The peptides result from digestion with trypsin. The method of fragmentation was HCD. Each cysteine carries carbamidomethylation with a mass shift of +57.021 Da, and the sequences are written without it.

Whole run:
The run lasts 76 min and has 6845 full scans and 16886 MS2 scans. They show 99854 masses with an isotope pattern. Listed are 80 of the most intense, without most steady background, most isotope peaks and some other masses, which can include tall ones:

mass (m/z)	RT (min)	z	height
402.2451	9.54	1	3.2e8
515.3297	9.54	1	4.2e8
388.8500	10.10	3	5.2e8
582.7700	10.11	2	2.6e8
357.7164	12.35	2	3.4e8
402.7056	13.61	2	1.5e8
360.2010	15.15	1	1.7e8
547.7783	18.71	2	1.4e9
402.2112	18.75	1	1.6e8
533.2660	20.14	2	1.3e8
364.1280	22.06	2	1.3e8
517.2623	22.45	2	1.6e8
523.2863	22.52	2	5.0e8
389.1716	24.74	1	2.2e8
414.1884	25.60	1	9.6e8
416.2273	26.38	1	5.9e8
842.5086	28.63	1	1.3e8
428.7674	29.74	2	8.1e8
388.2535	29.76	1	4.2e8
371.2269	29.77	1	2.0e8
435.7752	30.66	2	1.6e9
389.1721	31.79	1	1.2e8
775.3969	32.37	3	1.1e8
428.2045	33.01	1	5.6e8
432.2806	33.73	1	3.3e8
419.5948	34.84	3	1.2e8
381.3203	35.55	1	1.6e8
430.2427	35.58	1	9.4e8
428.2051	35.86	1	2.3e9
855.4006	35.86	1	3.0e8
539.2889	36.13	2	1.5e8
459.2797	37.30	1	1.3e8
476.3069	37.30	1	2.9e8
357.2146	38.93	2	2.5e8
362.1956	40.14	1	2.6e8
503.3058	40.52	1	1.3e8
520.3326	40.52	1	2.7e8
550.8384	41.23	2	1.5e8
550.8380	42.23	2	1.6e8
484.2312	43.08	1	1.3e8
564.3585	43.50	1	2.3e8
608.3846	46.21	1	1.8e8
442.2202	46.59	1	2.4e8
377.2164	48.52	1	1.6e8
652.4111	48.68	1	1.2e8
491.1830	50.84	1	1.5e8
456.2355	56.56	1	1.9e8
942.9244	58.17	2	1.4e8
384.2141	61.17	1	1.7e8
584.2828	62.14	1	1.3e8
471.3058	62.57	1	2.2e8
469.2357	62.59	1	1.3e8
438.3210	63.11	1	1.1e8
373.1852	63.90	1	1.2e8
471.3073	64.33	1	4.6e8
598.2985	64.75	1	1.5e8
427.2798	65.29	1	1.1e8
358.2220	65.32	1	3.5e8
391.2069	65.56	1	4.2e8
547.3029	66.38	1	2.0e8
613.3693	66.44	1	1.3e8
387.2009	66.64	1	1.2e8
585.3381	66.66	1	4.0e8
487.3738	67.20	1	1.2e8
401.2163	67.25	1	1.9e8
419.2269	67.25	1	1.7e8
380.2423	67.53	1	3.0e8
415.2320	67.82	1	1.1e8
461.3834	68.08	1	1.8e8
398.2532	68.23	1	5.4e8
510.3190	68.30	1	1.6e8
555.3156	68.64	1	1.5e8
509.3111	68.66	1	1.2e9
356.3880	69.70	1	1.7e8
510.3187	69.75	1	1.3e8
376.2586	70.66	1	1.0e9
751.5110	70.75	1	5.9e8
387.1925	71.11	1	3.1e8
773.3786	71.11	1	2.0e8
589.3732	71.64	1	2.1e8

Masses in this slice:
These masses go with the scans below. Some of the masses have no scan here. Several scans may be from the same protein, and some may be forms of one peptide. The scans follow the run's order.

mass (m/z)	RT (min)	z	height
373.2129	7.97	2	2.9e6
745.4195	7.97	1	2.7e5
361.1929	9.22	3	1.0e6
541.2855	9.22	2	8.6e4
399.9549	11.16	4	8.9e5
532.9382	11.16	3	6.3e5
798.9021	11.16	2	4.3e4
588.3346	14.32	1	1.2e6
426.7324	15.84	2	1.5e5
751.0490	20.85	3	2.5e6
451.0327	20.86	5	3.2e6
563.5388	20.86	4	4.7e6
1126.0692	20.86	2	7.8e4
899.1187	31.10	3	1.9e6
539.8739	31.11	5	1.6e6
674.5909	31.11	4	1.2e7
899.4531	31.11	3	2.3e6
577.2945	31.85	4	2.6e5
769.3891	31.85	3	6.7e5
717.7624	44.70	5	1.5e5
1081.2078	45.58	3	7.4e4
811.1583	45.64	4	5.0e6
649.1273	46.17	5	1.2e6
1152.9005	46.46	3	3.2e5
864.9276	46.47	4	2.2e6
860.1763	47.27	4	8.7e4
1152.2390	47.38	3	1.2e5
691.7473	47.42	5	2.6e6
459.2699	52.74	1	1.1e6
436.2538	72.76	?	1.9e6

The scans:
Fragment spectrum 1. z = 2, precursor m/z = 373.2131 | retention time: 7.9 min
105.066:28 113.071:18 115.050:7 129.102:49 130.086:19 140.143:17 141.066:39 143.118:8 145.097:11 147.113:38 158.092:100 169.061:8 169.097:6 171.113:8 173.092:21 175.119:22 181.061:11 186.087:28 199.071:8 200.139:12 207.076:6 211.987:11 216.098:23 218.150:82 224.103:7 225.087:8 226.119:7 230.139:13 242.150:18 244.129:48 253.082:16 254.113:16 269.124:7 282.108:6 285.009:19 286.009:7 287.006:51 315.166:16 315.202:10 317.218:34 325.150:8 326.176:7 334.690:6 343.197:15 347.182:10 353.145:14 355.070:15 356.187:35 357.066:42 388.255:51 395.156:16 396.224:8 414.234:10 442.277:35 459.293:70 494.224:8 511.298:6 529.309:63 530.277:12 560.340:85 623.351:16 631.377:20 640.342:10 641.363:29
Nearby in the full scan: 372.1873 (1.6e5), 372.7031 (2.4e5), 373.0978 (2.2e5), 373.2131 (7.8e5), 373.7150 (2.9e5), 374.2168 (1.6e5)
Leading candidate: NATAAVAK
Match confidence: 99%
Peak assignments: 147.113 y1, 218.150 y2, 317.218 y3, 388.255 y4, 459.293 y5, 560.340 y6, 631.377 y7, 186.087 b2, 129.102 y1-H2O, 130.086 y1-NH3, 200.139 y2-H2O, 169.061 b2-NH3, 269.124 b3-H2O, 158.092 a2, 226.119 internal-ATA-H2O, 242.150 internal-AAV, 244.129 internal-ATA, 315.166 internal-ATAA, 343.197 internal-TAAV

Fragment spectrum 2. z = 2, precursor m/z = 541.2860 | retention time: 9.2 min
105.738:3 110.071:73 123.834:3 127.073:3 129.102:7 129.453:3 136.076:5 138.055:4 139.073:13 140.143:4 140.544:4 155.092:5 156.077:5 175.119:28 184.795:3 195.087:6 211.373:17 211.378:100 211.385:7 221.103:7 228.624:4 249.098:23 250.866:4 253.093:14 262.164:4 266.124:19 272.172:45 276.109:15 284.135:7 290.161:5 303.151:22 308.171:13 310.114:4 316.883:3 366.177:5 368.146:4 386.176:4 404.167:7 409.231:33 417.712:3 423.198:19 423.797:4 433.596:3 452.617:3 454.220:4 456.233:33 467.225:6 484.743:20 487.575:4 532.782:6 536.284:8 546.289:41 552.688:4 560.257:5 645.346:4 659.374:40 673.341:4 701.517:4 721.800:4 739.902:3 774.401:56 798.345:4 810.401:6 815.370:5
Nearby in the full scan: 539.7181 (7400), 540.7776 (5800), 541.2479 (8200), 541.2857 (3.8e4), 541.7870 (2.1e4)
Leading candidate: LGHDIHHPR
Match confidence: 99%
Peak assignments: 175.119 y1, 272.172 y2, 409.231 y3, 546.289 y4, 659.374 y5, 774.401 y6, 456.233 y7++, 484.743 y8++, 308.171 b3, 423.198 b4, 536.284 b5, 673.341 b6, 810.401 b7, 290.161 b3-H2O, 645.346 a6, 195.087 internal-GH, 253.093 internal-HD, 310.114 internal-GHD, 366.177 internal-HDI, 110.071 H immonium

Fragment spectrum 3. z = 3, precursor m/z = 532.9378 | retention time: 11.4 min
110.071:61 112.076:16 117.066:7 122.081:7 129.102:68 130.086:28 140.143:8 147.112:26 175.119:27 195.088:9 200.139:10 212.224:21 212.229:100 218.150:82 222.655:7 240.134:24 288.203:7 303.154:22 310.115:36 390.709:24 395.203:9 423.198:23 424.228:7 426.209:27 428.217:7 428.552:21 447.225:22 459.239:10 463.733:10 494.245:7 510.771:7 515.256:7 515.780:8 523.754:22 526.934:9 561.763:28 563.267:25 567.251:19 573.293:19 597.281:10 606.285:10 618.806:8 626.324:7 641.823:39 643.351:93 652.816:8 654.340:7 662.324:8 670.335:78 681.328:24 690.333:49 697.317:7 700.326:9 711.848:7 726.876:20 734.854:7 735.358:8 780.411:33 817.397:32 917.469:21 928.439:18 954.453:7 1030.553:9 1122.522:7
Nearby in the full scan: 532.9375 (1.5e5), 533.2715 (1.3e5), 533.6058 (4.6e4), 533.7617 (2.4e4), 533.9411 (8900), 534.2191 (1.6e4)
Leading candidate: GSLGHDIHHPRGDAK
Match confidence: 99%
Peak assignments: 147.112 y1, 218.150 y2, 643.351 y6, 780.411 y7, 390.709 y7++, 917.469 y8, 459.239 y8++, 1030.553 y9, 515.780 y9++, 573.293 y10++, 641.823 y11++, 670.335 y12++, 447.225 y12+++, 726.876 y13++, 567.251 b6, 817.397 b8, 954.453 b9, 690.333 b13++, 129.102 y1-H2O, 130.086 y1-NH3, 200.139 y2-H2O, 626.324 y6-NH3, 240.134 b3-H2O, 662.324 b7-H2O, 681.328 b13-H2O++, 117.066 a2, 526.934 p-H2O+++, 195.088 internal-GH, 310.115 internal-GHD, 395.203 internal-SLGH, 423.198 internal-LGHD, 426.209 internal-PRGD, 110.071 H immonium

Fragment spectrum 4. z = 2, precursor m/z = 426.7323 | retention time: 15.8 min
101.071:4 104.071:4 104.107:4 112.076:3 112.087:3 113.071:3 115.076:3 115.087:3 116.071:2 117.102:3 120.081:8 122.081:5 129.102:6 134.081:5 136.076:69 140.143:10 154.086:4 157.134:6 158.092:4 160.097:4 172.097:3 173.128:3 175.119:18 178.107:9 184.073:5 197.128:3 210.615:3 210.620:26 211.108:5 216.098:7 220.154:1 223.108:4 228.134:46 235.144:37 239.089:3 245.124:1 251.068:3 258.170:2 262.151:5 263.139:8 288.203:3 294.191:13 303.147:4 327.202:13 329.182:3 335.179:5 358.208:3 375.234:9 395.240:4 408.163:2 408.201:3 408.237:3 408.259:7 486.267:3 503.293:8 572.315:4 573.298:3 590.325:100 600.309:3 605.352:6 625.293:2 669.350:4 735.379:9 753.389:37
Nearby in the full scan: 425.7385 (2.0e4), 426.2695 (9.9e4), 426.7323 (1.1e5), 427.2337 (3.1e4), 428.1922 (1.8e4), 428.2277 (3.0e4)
Leading candidate: VYSQISR
Match confidence: 99%
Peak assignments: 175.119 y1, 262.151 y2, 375.234 y3, 503.293 y4, 590.325 y5, 753.389 y6, 263.139 b2, 158.092 y1-NH3, 358.208 y3-NH3, 486.267 y4-NH3, 572.315 y5-H2O, 735.379 y6-H2O, 573.298 b5-H2O, 235.144 a2, 216.098 internal-SQ, 329.182 internal-SQI, 101.071 Q immonium, 112.087 R-NH3 immonium, 136.076 Y immonium

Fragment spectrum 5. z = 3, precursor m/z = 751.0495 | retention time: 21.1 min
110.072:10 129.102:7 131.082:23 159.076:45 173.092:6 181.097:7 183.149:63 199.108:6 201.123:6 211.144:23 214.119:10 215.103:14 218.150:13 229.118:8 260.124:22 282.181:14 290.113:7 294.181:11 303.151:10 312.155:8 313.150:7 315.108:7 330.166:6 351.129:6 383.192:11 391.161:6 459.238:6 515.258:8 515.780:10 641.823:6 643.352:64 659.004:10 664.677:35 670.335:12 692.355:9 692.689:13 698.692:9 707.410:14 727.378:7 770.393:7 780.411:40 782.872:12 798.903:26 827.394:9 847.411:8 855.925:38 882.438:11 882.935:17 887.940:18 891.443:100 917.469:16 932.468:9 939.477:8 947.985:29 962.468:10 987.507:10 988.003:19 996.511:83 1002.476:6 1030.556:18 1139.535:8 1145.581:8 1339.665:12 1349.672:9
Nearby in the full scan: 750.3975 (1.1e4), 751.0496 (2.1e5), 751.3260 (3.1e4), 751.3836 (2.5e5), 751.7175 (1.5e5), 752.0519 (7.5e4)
Against scan 3, the neutral mass is about 654.34 Da heavier. The peaks in common include scan 3's y6, y7, y8, y8++, y9, y9++, y11++ and y12++.
Leading candidate: SATPIANGSLGHDIHHPRGDAK
Match confidence: 99%
Peak assignments: 218.150 y2, 643.352 y6, 780.411 y7, 917.469 y8, 459.238 y8++, 1030.556 y9, 515.780 y9++, 1145.581 y10, 641.823 y11++, 1339.665 y12, 670.335 y12++, 770.393 y14++, 798.903 y15++, 855.925 y16++, 891.443 y17++, 947.985 y18++, 996.511 y19++, 664.677 y19+++, 159.076 b2, 260.124 b3, 129.102 y1-H2O, 201.123 y2-NH3, 847.411 y16-NH3++, 882.438 y17-H2O++, 882.935 y17-NH3++, 939.477 y18-NH3++, 987.507 y19-H2O++, 988.003 y19-NH3++, 131.082 a2, 173.092 internal-AT, 181.097 internal-TP-H2O, 183.149 internal-PI-CO, 199.108 internal-TP, 211.144 internal-PI, 229.118 internal-DI, 282.181 internal-PIA, 110.072 H immonium

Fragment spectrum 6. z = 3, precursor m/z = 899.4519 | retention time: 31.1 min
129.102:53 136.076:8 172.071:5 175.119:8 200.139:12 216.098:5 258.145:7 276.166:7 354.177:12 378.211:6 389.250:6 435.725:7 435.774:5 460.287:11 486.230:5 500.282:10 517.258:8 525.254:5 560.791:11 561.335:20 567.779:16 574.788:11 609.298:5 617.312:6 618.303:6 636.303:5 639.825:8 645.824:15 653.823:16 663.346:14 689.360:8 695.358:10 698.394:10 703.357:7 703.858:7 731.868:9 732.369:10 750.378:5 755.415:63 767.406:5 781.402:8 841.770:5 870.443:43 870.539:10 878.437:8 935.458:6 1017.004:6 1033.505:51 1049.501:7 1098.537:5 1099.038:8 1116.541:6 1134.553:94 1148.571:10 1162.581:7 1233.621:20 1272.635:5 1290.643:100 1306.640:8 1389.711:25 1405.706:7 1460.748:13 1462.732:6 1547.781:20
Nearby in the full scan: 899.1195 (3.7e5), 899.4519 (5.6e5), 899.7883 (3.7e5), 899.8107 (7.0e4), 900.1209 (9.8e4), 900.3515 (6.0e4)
Leading candidate: GDAKKYSQGNVSAVGVTYDGHTALTR picked at isotope +1
Match confidence: 99%
Peak assignments: 175.119 y1, 276.166 y2, 389.250 y3, 460.287 y4, 561.335 y5, 698.394 y6, 755.415 y7, 378.211 y7++, 870.443 y8, 435.725 y8++, 1033.505 y9, 517.258 y9++, 1134.553 y10, 567.779 y10++, 1233.621 y11, 617.312 y11++, 1290.643 y12, 645.824 y12++, 1389.711 y13, 695.358 y13++, 1460.748 y14, 1547.781 y15, 1017.004 y20++, 1098.537 y21++, 1162.581 y22++, 841.770 y24+++, 500.282 b5, 663.346 b6, 750.378 b7, 878.437 b8, 935.458 b9, 1049.501 b10, 525.254 b10++, 1148.571 b11, 574.788 b11++, 618.303 b12++, 1306.640 b13, 653.823 b13++, 1405.706 b14, 703.357 b14++, 1462.732 b15, 731.868 b15++, 781.402 b16++, 1116.541 y10-H2O, 1272.635 y12-H2O, 354.177 b4-H2O, 732.369 b7-H2O, 609.298 b12-H2O++, 216.098 a3, 172.071 internal-GN, 200.139 internal-AK, 258.145 internal-VSA, 136.076 Y immonium, 703.858 b14++ 13C, 1099.038 y21++ 13C

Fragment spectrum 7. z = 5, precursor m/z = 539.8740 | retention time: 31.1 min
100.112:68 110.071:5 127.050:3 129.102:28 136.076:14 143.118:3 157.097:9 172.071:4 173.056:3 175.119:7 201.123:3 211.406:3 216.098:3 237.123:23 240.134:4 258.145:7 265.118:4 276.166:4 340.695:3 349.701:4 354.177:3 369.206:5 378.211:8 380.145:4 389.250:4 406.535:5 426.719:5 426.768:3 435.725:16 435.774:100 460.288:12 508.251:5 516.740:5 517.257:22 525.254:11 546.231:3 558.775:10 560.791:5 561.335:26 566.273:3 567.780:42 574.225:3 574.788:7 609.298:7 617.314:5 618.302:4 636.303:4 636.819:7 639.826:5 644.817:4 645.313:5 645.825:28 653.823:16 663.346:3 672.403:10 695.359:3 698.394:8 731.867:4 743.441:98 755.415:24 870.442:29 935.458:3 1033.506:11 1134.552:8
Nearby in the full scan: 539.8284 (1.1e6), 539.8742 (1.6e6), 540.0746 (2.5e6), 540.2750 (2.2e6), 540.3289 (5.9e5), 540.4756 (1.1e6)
Leading candidate: GDAKKYSQGNVSAVGVTYDGHTALTR
Match confidence: 99%
Peak assignments: 175.119 y1, 276.166 y2, 389.250 y3, 460.288 y4, 561.335 y5, 698.394 y6, 349.701 y6++, 755.415 y7, 378.211 y7++, 870.442 y8, 435.725 y8++, 1033.506 y9, 517.257 y9++, 1134.552 y10, 567.780 y10++, 617.314 y11++, 645.825 y12++, 695.359 y13++, 173.056 b2, 663.346 b6, 935.458 b9, 525.254 b10++, 574.788 b11++, 618.302 b12++, 653.823 b13++, 731.867 b15++, 340.695 y6-H2O++, 369.206 y7-H2O++, 426.719 y8-H2O++, 508.251 y9-H2O++, 558.775 y10-H2O++, 636.819 y12-H2O++, 354.177 b4-H2O, 516.740 b10-NH3++, 566.273 b11-NH3++, 644.817 b13-H2O++, 645.313 b13-NH3++, 216.098 a3, 129.102 internal-VG-CO, 157.097 internal-VG, 172.071 internal-GN, 201.123 internal-VT, 237.123 internal-TY-CO, 240.134 internal-VSA-H2O, 258.145 internal-VSA, 265.118 internal-TY, 380.145 internal-TYD, 110.071 H immonium, 136.076 Y immonium

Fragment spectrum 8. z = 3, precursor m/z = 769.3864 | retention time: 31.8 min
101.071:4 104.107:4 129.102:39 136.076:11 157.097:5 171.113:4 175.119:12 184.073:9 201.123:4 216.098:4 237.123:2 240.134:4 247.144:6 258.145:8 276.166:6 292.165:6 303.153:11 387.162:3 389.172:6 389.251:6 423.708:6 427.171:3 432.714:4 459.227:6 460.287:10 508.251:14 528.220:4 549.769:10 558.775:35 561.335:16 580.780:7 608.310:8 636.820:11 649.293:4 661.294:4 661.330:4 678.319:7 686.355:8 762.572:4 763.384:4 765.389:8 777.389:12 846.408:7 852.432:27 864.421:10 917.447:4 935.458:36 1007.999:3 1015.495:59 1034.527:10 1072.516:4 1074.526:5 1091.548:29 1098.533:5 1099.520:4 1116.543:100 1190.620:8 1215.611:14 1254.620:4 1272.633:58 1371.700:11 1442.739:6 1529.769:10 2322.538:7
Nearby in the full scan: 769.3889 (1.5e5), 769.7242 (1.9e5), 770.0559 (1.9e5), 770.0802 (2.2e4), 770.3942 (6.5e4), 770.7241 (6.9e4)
Compared with scan 7, this peptide measures about 389.20 Da lighter. Shared peaks include scan 7's y1, y2, y3, y4 and y5.
Leading candidate: KYSQGNVSAVGVTYD(-h2o)GHTALTR
Match confidence: 85%
Peak assignments: 175.119 y1, 276.166 y2, 389.251 y3, 460.287 y4, 561.335 y5, 852.432 y8, 1015.495 y9, 508.251 y9++, 1116.543 y10, 558.775 y10++, 1215.611 y11, 608.310 y11++, 1272.633 y12, 636.820 y12++, 1371.700 y13, 686.355 y13++, 1442.739 y14, 1529.769 y15, 765.389 y15++, 1007.999 y20++, 292.165 b2, 678.319 b6, 777.389 b7, 864.421 b8, 432.714 b8++, 935.458 b9, 1034.527 b10, 1091.548 b11, 1190.620 b12, 1098.533 y10-H2O, 1099.520 y10-NH3, 549.769 y10-H2O++, 1254.620 y12-H2O, 661.294 b6-NH3, 846.408 b8-H2O, 423.708 b8-H2O++, 917.447 b9-H2O, 459.227 b9-H2O++, 1074.526 b11-NH3, 763.384 p-H2O+++, 129.102 internal-VG-CO, 157.097 internal-VG, 171.113 internal-AV, 201.123 internal-VT, 216.098 internal-SQ, 240.134 internal-VSA-H2O, 258.145 internal-VSA, 387.162 internal-SQGN, 101.071 Q immonium, 136.076 Y immonium

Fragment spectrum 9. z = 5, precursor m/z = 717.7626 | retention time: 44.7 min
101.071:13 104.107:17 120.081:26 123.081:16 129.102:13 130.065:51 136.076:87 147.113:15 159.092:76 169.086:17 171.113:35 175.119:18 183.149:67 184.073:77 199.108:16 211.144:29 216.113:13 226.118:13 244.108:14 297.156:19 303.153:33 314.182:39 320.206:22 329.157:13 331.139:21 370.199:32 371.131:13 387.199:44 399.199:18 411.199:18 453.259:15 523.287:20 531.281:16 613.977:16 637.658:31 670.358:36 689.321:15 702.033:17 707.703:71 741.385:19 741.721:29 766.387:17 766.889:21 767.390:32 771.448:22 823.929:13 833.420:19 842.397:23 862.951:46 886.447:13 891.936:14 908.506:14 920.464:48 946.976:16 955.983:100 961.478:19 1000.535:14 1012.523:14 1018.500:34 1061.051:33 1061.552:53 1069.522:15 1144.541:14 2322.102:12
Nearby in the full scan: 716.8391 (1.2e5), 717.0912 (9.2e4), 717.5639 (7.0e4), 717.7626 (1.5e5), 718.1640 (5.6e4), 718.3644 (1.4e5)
Leading candidate: TPPAGVFYQGWSATPIAN(deam)GSLGHDIHHPRGDAKK picked at isotope +1
Match confidence: 90%
Peak assignments: 147.113 y1, 771.448 y7, 908.506 y8, 862.951 y16++, 920.464 y17++, 613.977 y17+++, 955.983 y18++, 637.658 y18+++, 1012.523 y19++, 1061.051 y20++, 707.703 y20+++, 741.385 y21+++, 199.108 b2, 523.287 b6, 670.358 b7, 833.420 b8, 961.478 b9, 1018.500 b10, 129.102 y1-H2O, 946.976 y18-H2O++, 171.113 a2, 183.149 internal-PI-CO, 211.144 internal-PI, 216.113 internal-GW-CO, 226.118 internal-PAG, 244.108 internal-GW, 329.157 internal-RGD, 331.139 internal-GWS, 101.071 Q immonium, 120.081 F immonium, 136.076 Y immonium, 159.092 W immonium, 741.721 y21+++ 13C, 1061.552 y20++ 13C

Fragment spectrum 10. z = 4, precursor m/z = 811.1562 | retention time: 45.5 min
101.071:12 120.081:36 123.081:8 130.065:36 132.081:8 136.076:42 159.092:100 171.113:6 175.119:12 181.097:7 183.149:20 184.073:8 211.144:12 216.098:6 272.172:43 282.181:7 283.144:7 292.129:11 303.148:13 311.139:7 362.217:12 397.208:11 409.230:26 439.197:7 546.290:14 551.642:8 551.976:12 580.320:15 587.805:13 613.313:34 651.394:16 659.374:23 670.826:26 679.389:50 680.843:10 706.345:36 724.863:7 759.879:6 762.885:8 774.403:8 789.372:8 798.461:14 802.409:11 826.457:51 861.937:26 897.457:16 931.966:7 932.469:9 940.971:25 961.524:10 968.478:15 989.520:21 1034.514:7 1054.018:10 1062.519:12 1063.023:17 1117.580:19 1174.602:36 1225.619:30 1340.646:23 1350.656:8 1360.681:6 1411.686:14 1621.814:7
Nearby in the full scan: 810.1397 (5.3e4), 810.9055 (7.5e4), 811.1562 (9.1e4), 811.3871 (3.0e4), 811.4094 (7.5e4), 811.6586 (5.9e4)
Leading candidate: RTPPAGVFYQGWSATPIAN(deam)GSLGHDIHHPR picked at isotope +1
Match confidence: 90%
Peak assignments: 175.119 y1, 272.172 y2, 409.230 y3, 546.290 y4, 659.374 y5, 774.403 y6, 968.478 y8, 1225.619 y11, 613.313 y11++, 1340.646 y12, 670.826 y12++, 1411.686 y13, 706.345 y13++, 762.885 y14++, 1621.814 y15, 861.937 y16++, 897.457 y17++, 940.971 y18++, 1062.519 y20++, 580.320 b6, 679.389 b7, 826.457 b8, 989.520 b9, 1117.580 b10, 1174.602 b11, 587.805 b11++, 1360.681 b12, 680.843 b12++, 759.879 b14++, 802.409 y15-H2O++, 931.966 y18-H2O++, 1054.018 y20-NH3++, 1350.656 y25-H2O++, 651.394 a7, 798.461 a8, 961.524 a9, 171.113 internal-LG, 183.149 internal-PI-CO, 211.144 internal-PI, 282.181 internal-PIA, 283.144 internal-FY-CO, 292.129 internal-YQ, 311.139 internal-FY, 397.208 internal-PIAN(deam), 439.197 internal-FYQ, 101.071 Q immonium, 120.081 F immonium, 136.076 Y immonium, 159.092 W immonium, 932.469 y18-H2O++ 13C, 1063.023 y20++ 13C

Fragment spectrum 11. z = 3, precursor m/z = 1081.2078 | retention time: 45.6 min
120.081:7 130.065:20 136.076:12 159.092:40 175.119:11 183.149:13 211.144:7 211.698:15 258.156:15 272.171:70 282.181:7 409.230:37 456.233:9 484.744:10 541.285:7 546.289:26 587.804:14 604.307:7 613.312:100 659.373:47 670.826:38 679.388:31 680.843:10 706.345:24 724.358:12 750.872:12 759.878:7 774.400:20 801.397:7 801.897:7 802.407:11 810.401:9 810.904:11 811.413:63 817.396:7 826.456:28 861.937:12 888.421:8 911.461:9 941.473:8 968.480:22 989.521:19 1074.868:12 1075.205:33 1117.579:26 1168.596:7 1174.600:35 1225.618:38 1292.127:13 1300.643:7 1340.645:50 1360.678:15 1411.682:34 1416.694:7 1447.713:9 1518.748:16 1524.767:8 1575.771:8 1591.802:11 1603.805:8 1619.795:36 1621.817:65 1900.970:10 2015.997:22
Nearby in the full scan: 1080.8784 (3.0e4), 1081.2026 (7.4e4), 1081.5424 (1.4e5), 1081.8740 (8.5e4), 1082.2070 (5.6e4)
Leading candidate: RTPPAGVFYQGWSATPIAN(deam)GSLGHDIHHPR picked at isotope +1
Match confidence: 90%
Peak assignments: 175.119 y1, 272.171 y2, 409.230 y3, 546.289 y4, 659.373 y5, 774.400 y6, 911.461 y7, 456.233 y7++, 968.480 y8, 484.744 y8++, 541.285 y9++, 1168.596 y10, 1225.618 y11, 613.312 y11++, 1340.645 y12, 670.826 y12++, 1411.682 y13, 706.345 y13++, 1524.767 y14, 1621.817 y15, 811.413 y15++, 861.937 y16++, 258.156 b2, 679.388 b7, 826.456 b8, 989.521 b9, 1117.579 b10, 1174.600 b11, 587.804 b11++, 1360.678 b12, 680.843 b12++, 1447.713 b13, 724.358 b13++, 1518.748 b14, 759.878 b14++, 1619.795 b15, 810.401 b15++, 1900.970 b18, 2015.997 b19, 1416.694 b27++, 604.307 y11-H2O++, 1603.805 y15-H2O, 802.407 y15-H2O++, 750.872 b14-H2O++, 801.397 b15-H2O++, 1591.802 a15, 1074.868 p-H2O+++, 1075.205 p-NH3+++, 183.149 internal-PI-CO, 211.144 internal-PI, 282.181 internal-PIA, 120.081 F immonium, 136.076 Y immonium, 159.092 W immonium, 801.897 b15-H2O++ 13C, 810.904 b15++ 13C

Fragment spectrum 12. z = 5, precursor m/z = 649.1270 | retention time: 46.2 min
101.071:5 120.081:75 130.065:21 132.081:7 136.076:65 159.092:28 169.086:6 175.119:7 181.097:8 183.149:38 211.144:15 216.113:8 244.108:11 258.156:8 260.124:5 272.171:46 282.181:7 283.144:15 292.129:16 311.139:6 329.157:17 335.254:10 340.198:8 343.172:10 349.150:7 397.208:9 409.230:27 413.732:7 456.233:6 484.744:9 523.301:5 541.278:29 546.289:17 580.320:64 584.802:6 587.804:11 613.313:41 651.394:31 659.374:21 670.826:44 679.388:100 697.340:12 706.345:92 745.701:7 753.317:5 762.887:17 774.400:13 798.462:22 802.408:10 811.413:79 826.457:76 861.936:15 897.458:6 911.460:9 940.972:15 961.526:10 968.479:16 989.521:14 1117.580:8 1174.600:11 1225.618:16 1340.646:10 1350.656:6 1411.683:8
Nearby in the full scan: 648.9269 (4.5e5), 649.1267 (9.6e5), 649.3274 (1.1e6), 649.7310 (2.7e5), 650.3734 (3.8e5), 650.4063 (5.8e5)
Leading candidate: RTPPAGVFYQGWSATPIAN(deam)GSLGHDIHHPR picked at isotope +1
Match confidence: 90%
Peak assignments: 175.119 y1, 272.171 y2, 409.230 y3, 546.289 y4, 659.374 y5, 774.400 y6, 911.460 y7, 456.233 y7++, 968.479 y8, 484.744 y8++, 584.802 y10++, 1225.618 y11, 613.313 y11++, 1340.646 y12, 670.826 y12++, 1411.683 y13, 706.345 y13++, 762.887 y14++, 811.413 y15++, 861.936 y16++, 897.458 y17++, 940.972 y18++, 258.156 b2, 523.301 b5, 580.320 b6, 679.388 b7, 340.198 b7++, 826.457 b8, 413.732 b8++, 989.521 b9, 1117.580 b10, 1174.600 b11, 587.804 b11++, 697.340 y13-H2O++, 802.408 y15-H2O++, 1350.656 y25-H2O++, 651.394 a7, 798.462 a8, 961.526 a9, 183.149 internal-PI-CO, 211.144 internal-PI, 216.113 internal-GW-CO, 244.108 internal-GW, 260.124 internal-SAT, 282.181 internal-PIA, 283.144 internal-FY-CO, 292.129 internal-YQ, 311.139 internal-FY, 349.150 internal-YQG, 397.208 internal-PIAN(deam), 101.071 Q immonium, 120.081 F immonium, 136.076 Y immonium, 159.092 W immonium

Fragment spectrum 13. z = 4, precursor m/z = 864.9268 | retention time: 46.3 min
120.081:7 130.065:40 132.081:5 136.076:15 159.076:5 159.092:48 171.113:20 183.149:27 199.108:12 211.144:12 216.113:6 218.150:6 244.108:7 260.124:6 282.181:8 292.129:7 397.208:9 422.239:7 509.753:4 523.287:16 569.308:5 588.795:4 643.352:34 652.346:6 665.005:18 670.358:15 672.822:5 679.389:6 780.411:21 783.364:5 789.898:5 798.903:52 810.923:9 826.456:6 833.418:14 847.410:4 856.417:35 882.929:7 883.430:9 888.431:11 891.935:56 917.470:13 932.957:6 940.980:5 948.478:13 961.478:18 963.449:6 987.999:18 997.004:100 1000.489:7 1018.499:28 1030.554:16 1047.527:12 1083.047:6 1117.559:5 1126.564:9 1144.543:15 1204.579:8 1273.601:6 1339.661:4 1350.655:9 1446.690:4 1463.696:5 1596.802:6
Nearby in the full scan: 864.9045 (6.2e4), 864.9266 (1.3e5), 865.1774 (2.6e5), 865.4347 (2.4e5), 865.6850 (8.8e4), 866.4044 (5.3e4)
Leading candidate: TPPAGVFYQGWSATPIAN(deam)GSLGHDIHHPRGDAK picked at isotope +1
Match confidence: 90%
Peak assignments: 218.150 y2, 643.352 y6, 780.411 y7, 917.470 y8, 1030.554 y9, 1339.661 y12, 1596.802 y15, 798.903 y15++, 856.417 y16++, 891.935 y17++, 948.478 y18++, 997.004 y19++, 665.005 y19+++, 1047.527 y20++, 1083.047 y21++, 1126.564 y22++, 199.108 b2, 523.287 b6, 670.358 b7, 833.418 b8, 961.478 b9, 1018.499 b10, 1204.579 b11, 1463.696 b14, 789.898 y15-H2O++, 847.410 y16-H2O++, 882.929 y17-H2O++, 883.430 y17-NH3++, 987.999 y19-H2O++, 1117.559 y22-H2O++, 652.346 b7-H2O, 1000.489 b10-H2O, 1273.601 b12-H2O, 171.113 a2, 159.076 internal-SA, 183.149 internal-PI-CO, 211.144 internal-PI, 216.113 internal-GW-CO, 244.108 internal-GW, 260.124 internal-SAT, 282.181 internal-PIA, 292.129 internal-YQ, 397.208 internal-PIAN(deam), 422.239 internal-PPAGV, 569.308 internal-PPAGVF, 120.081 F immonium, 136.076 Y immonium, 159.092 W immonium

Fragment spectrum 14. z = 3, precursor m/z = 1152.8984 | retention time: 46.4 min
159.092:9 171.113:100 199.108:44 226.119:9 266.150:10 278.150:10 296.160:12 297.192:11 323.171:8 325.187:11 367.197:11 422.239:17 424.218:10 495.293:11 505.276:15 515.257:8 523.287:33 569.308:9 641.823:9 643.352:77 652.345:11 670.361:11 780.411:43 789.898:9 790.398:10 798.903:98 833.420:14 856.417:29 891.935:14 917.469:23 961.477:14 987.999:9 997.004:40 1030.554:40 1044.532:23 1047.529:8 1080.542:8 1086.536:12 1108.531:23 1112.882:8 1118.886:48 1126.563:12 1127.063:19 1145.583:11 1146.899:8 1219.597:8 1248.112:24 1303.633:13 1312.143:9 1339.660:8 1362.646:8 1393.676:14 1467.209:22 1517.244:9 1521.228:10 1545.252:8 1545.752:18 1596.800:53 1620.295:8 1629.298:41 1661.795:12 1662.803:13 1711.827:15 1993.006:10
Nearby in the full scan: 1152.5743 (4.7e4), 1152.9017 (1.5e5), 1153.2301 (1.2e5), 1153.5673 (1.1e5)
Leading candidate: TPPAGVFYQGWSATPIAN(deam)GSLGHDIHHPRGDAK picked at isotope +1
Match confidence: 90%
Peak assignments: 643.352 y6, 780.411 y7, 917.469 y8, 1030.554 y9, 1145.583 y10, 641.823 y11++, 1339.660 y12, 1596.800 y15, 798.903 y15++, 1711.827 y16, 856.417 y16++, 891.935 y17++, 1993.006 y19, 997.004 y19++, 1047.529 y20++, 1126.563 y22++, 1219.597 y23++, 1248.112 y24++, 1312.143 y25++, 1393.676 y26++, 1467.209 y27++, 1545.252 y29++, 1629.298 y31++, 1086.536 y31+++, 1118.886 y32+++, 199.108 b2, 296.160 b3, 367.197 b4, 424.218 b5, 523.287 b6, 670.361 b7, 833.420 b8, 961.477 b9, 1362.646 b13, 789.898 y15-H2O++, 987.999 y19-H2O++, 1303.633 y25-NH3++, 1620.295 y31-H2O++, 278.150 b3-H2O, 505.276 b6-H2O, 652.345 b7-H2O, 171.113 a2, 495.293 a6, 1146.899 p-NH3+++, 226.119 internal-PAG, 266.150 internal-PPA, 323.171 internal-PPAG, 325.187 internal-PAGV, 422.239 internal-PPAGV, 569.308 internal-PPAGVF, 159.092 W immonium, 790.398 y15-H2O++ 13C, 1127.063 y22++ 13C, 1545.752 y29++ 13C

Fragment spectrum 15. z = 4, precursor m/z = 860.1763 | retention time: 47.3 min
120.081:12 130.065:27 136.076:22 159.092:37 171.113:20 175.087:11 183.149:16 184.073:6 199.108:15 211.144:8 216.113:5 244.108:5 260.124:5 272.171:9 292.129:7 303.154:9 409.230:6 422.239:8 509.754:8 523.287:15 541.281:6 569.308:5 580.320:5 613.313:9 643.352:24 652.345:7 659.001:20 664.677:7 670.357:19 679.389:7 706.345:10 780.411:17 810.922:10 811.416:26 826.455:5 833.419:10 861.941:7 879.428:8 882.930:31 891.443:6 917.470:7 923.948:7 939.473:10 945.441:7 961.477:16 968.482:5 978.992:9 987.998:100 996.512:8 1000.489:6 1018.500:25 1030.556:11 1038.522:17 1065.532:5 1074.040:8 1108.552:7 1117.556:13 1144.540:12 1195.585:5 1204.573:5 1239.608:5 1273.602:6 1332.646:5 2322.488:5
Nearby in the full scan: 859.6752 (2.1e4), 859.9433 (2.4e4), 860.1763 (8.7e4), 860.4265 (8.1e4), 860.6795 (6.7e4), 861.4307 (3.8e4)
Leading candidate: unassigned

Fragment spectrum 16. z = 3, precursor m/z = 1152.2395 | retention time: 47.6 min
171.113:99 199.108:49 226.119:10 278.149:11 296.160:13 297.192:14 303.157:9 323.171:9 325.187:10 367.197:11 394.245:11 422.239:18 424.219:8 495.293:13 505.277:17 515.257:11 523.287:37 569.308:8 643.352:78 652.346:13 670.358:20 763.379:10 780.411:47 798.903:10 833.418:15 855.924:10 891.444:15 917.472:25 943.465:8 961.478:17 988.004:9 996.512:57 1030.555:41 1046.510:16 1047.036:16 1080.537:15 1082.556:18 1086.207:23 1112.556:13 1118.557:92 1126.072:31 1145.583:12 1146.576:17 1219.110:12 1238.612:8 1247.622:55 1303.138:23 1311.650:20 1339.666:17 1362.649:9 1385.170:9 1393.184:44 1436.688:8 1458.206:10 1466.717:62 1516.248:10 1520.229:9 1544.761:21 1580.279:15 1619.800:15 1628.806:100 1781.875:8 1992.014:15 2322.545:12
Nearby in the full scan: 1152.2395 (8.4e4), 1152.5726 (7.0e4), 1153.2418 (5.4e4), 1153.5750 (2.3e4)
Against scan 5, the neutral mass is about 1203.57 Da heavier. Recurring here: scan 5's y8, y9, y10, y12, y15++, y16++, y17++ and y19++. Shifted by that mass: scan 5's b2 to 1362.649 (b13 here).
Leading candidate: TPPAGVFYQGWSATPIANGSLGHDIHHPRGDAK
Match confidence: 99%
Peak assignments: 643.352 y6, 780.411 y7, 917.472 y8, 1030.555 y9, 1145.583 y10, 1339.666 y12, 798.903 y15++, 855.924 y16++, 1781.875 y17, 891.444 y17++, 1992.014 y19, 996.512 y19++, 1047.036 y20++, 1082.556 y21++, 1126.072 y22++, 1219.110 y23++, 1247.622 y24++, 1311.650 y25++, 1393.184 y26++, 1466.717 y27++, 1516.248 y28++, 1544.761 y29++, 1580.279 y30++, 1628.806 y31++, 1086.207 y31+++, 1118.557 y32+++, 199.108 b2, 296.160 b3, 367.197 b4, 424.219 b5, 523.287 b6, 670.358 b7, 833.418 b8, 961.478 b9, 1362.649 b13, 763.379 y7-NH3, 988.004 y19-NH3++, 1238.612 y24-H2O++, 1303.138 y25-NH3++, 1458.206 y27-NH3++, 1619.800 y31-H2O++, 278.149 b3-H2O, 505.277 b6-H2O, 652.346 b7-H2O, 943.465 b9-H2O, 171.113 a2, 495.293 a6, 226.119 internal-PAG, 323.171 internal-PPAG, 325.187 internal-PAGV, 422.239 internal-PPAGV, 569.308 internal-PPAGVF

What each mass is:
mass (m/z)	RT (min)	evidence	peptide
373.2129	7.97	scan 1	NATAAVAK
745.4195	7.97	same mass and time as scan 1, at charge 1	NATAAVAK
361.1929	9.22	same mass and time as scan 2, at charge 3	LGHDIHHPR
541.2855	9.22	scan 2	LGHDIHHPR
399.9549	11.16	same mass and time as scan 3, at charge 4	GSLGHDIHHPRGDAK
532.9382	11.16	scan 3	GSLGHDIHHPRGDAK
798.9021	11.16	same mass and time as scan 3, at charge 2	GSLGHDIHHPRGDAK
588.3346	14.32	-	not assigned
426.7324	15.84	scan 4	VYSQISR
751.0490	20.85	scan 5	SATPIANGSLGHDIHHPRGDAK
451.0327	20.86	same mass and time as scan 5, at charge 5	SATPIANGSLGHDIHHPRGDAK
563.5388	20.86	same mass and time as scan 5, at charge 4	SATPIANGSLGHDIHHPRGDAK
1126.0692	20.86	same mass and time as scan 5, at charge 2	SATPIANGSLGHDIHHPRGDAK
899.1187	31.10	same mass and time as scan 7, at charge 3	GDAKKYSQGNVSAVGVTYDGHTALTR
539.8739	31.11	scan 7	GDAKKYSQGNVSAVGVTYDGHTALTR
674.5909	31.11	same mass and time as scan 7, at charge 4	GDAKKYSQGNVSAVGVTYDGHTALTR
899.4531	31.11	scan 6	GDAKKYSQGNVSAVGVTYDGHTALTR picked at isotope +1
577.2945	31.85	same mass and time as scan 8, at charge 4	KYSQGNVSAVGVTYD(-h2o)GHTALTR
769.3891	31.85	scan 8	KYSQGNVSAVGVTYD(-h2o)GHTALTR
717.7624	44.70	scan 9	TPPAGVFYQGWSATPIAN(deam)GSLGHDIHHPRGDAKK picked at isotope +1
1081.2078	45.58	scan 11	RTPPAGVFYQGWSATPIAN(deam)GSLGHDIHHPR picked at isotope +1
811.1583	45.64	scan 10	RTPPAGVFYQGWSATPIAN(deam)GSLGHDIHHPR picked at isotope +1
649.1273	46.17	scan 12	RTPPAGVFYQGWSATPIAN(deam)GSLGHDIHHPR picked at isotope +1
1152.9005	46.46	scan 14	TPPAGVFYQGWSATPIAN(deam)GSLGHDIHHPRGDAK picked at isotope +1
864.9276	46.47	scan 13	TPPAGVFYQGWSATPIAN(deam)GSLGHDIHHPRGDAK picked at isotope +1
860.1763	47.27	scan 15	not assigned
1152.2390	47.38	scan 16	TPPAGVFYQGWSATPIANGSLGHDIHHPRGDAK
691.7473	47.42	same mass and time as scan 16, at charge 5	TPPAGVFYQGWSATPIANGSLGHDIHHPRGDAK
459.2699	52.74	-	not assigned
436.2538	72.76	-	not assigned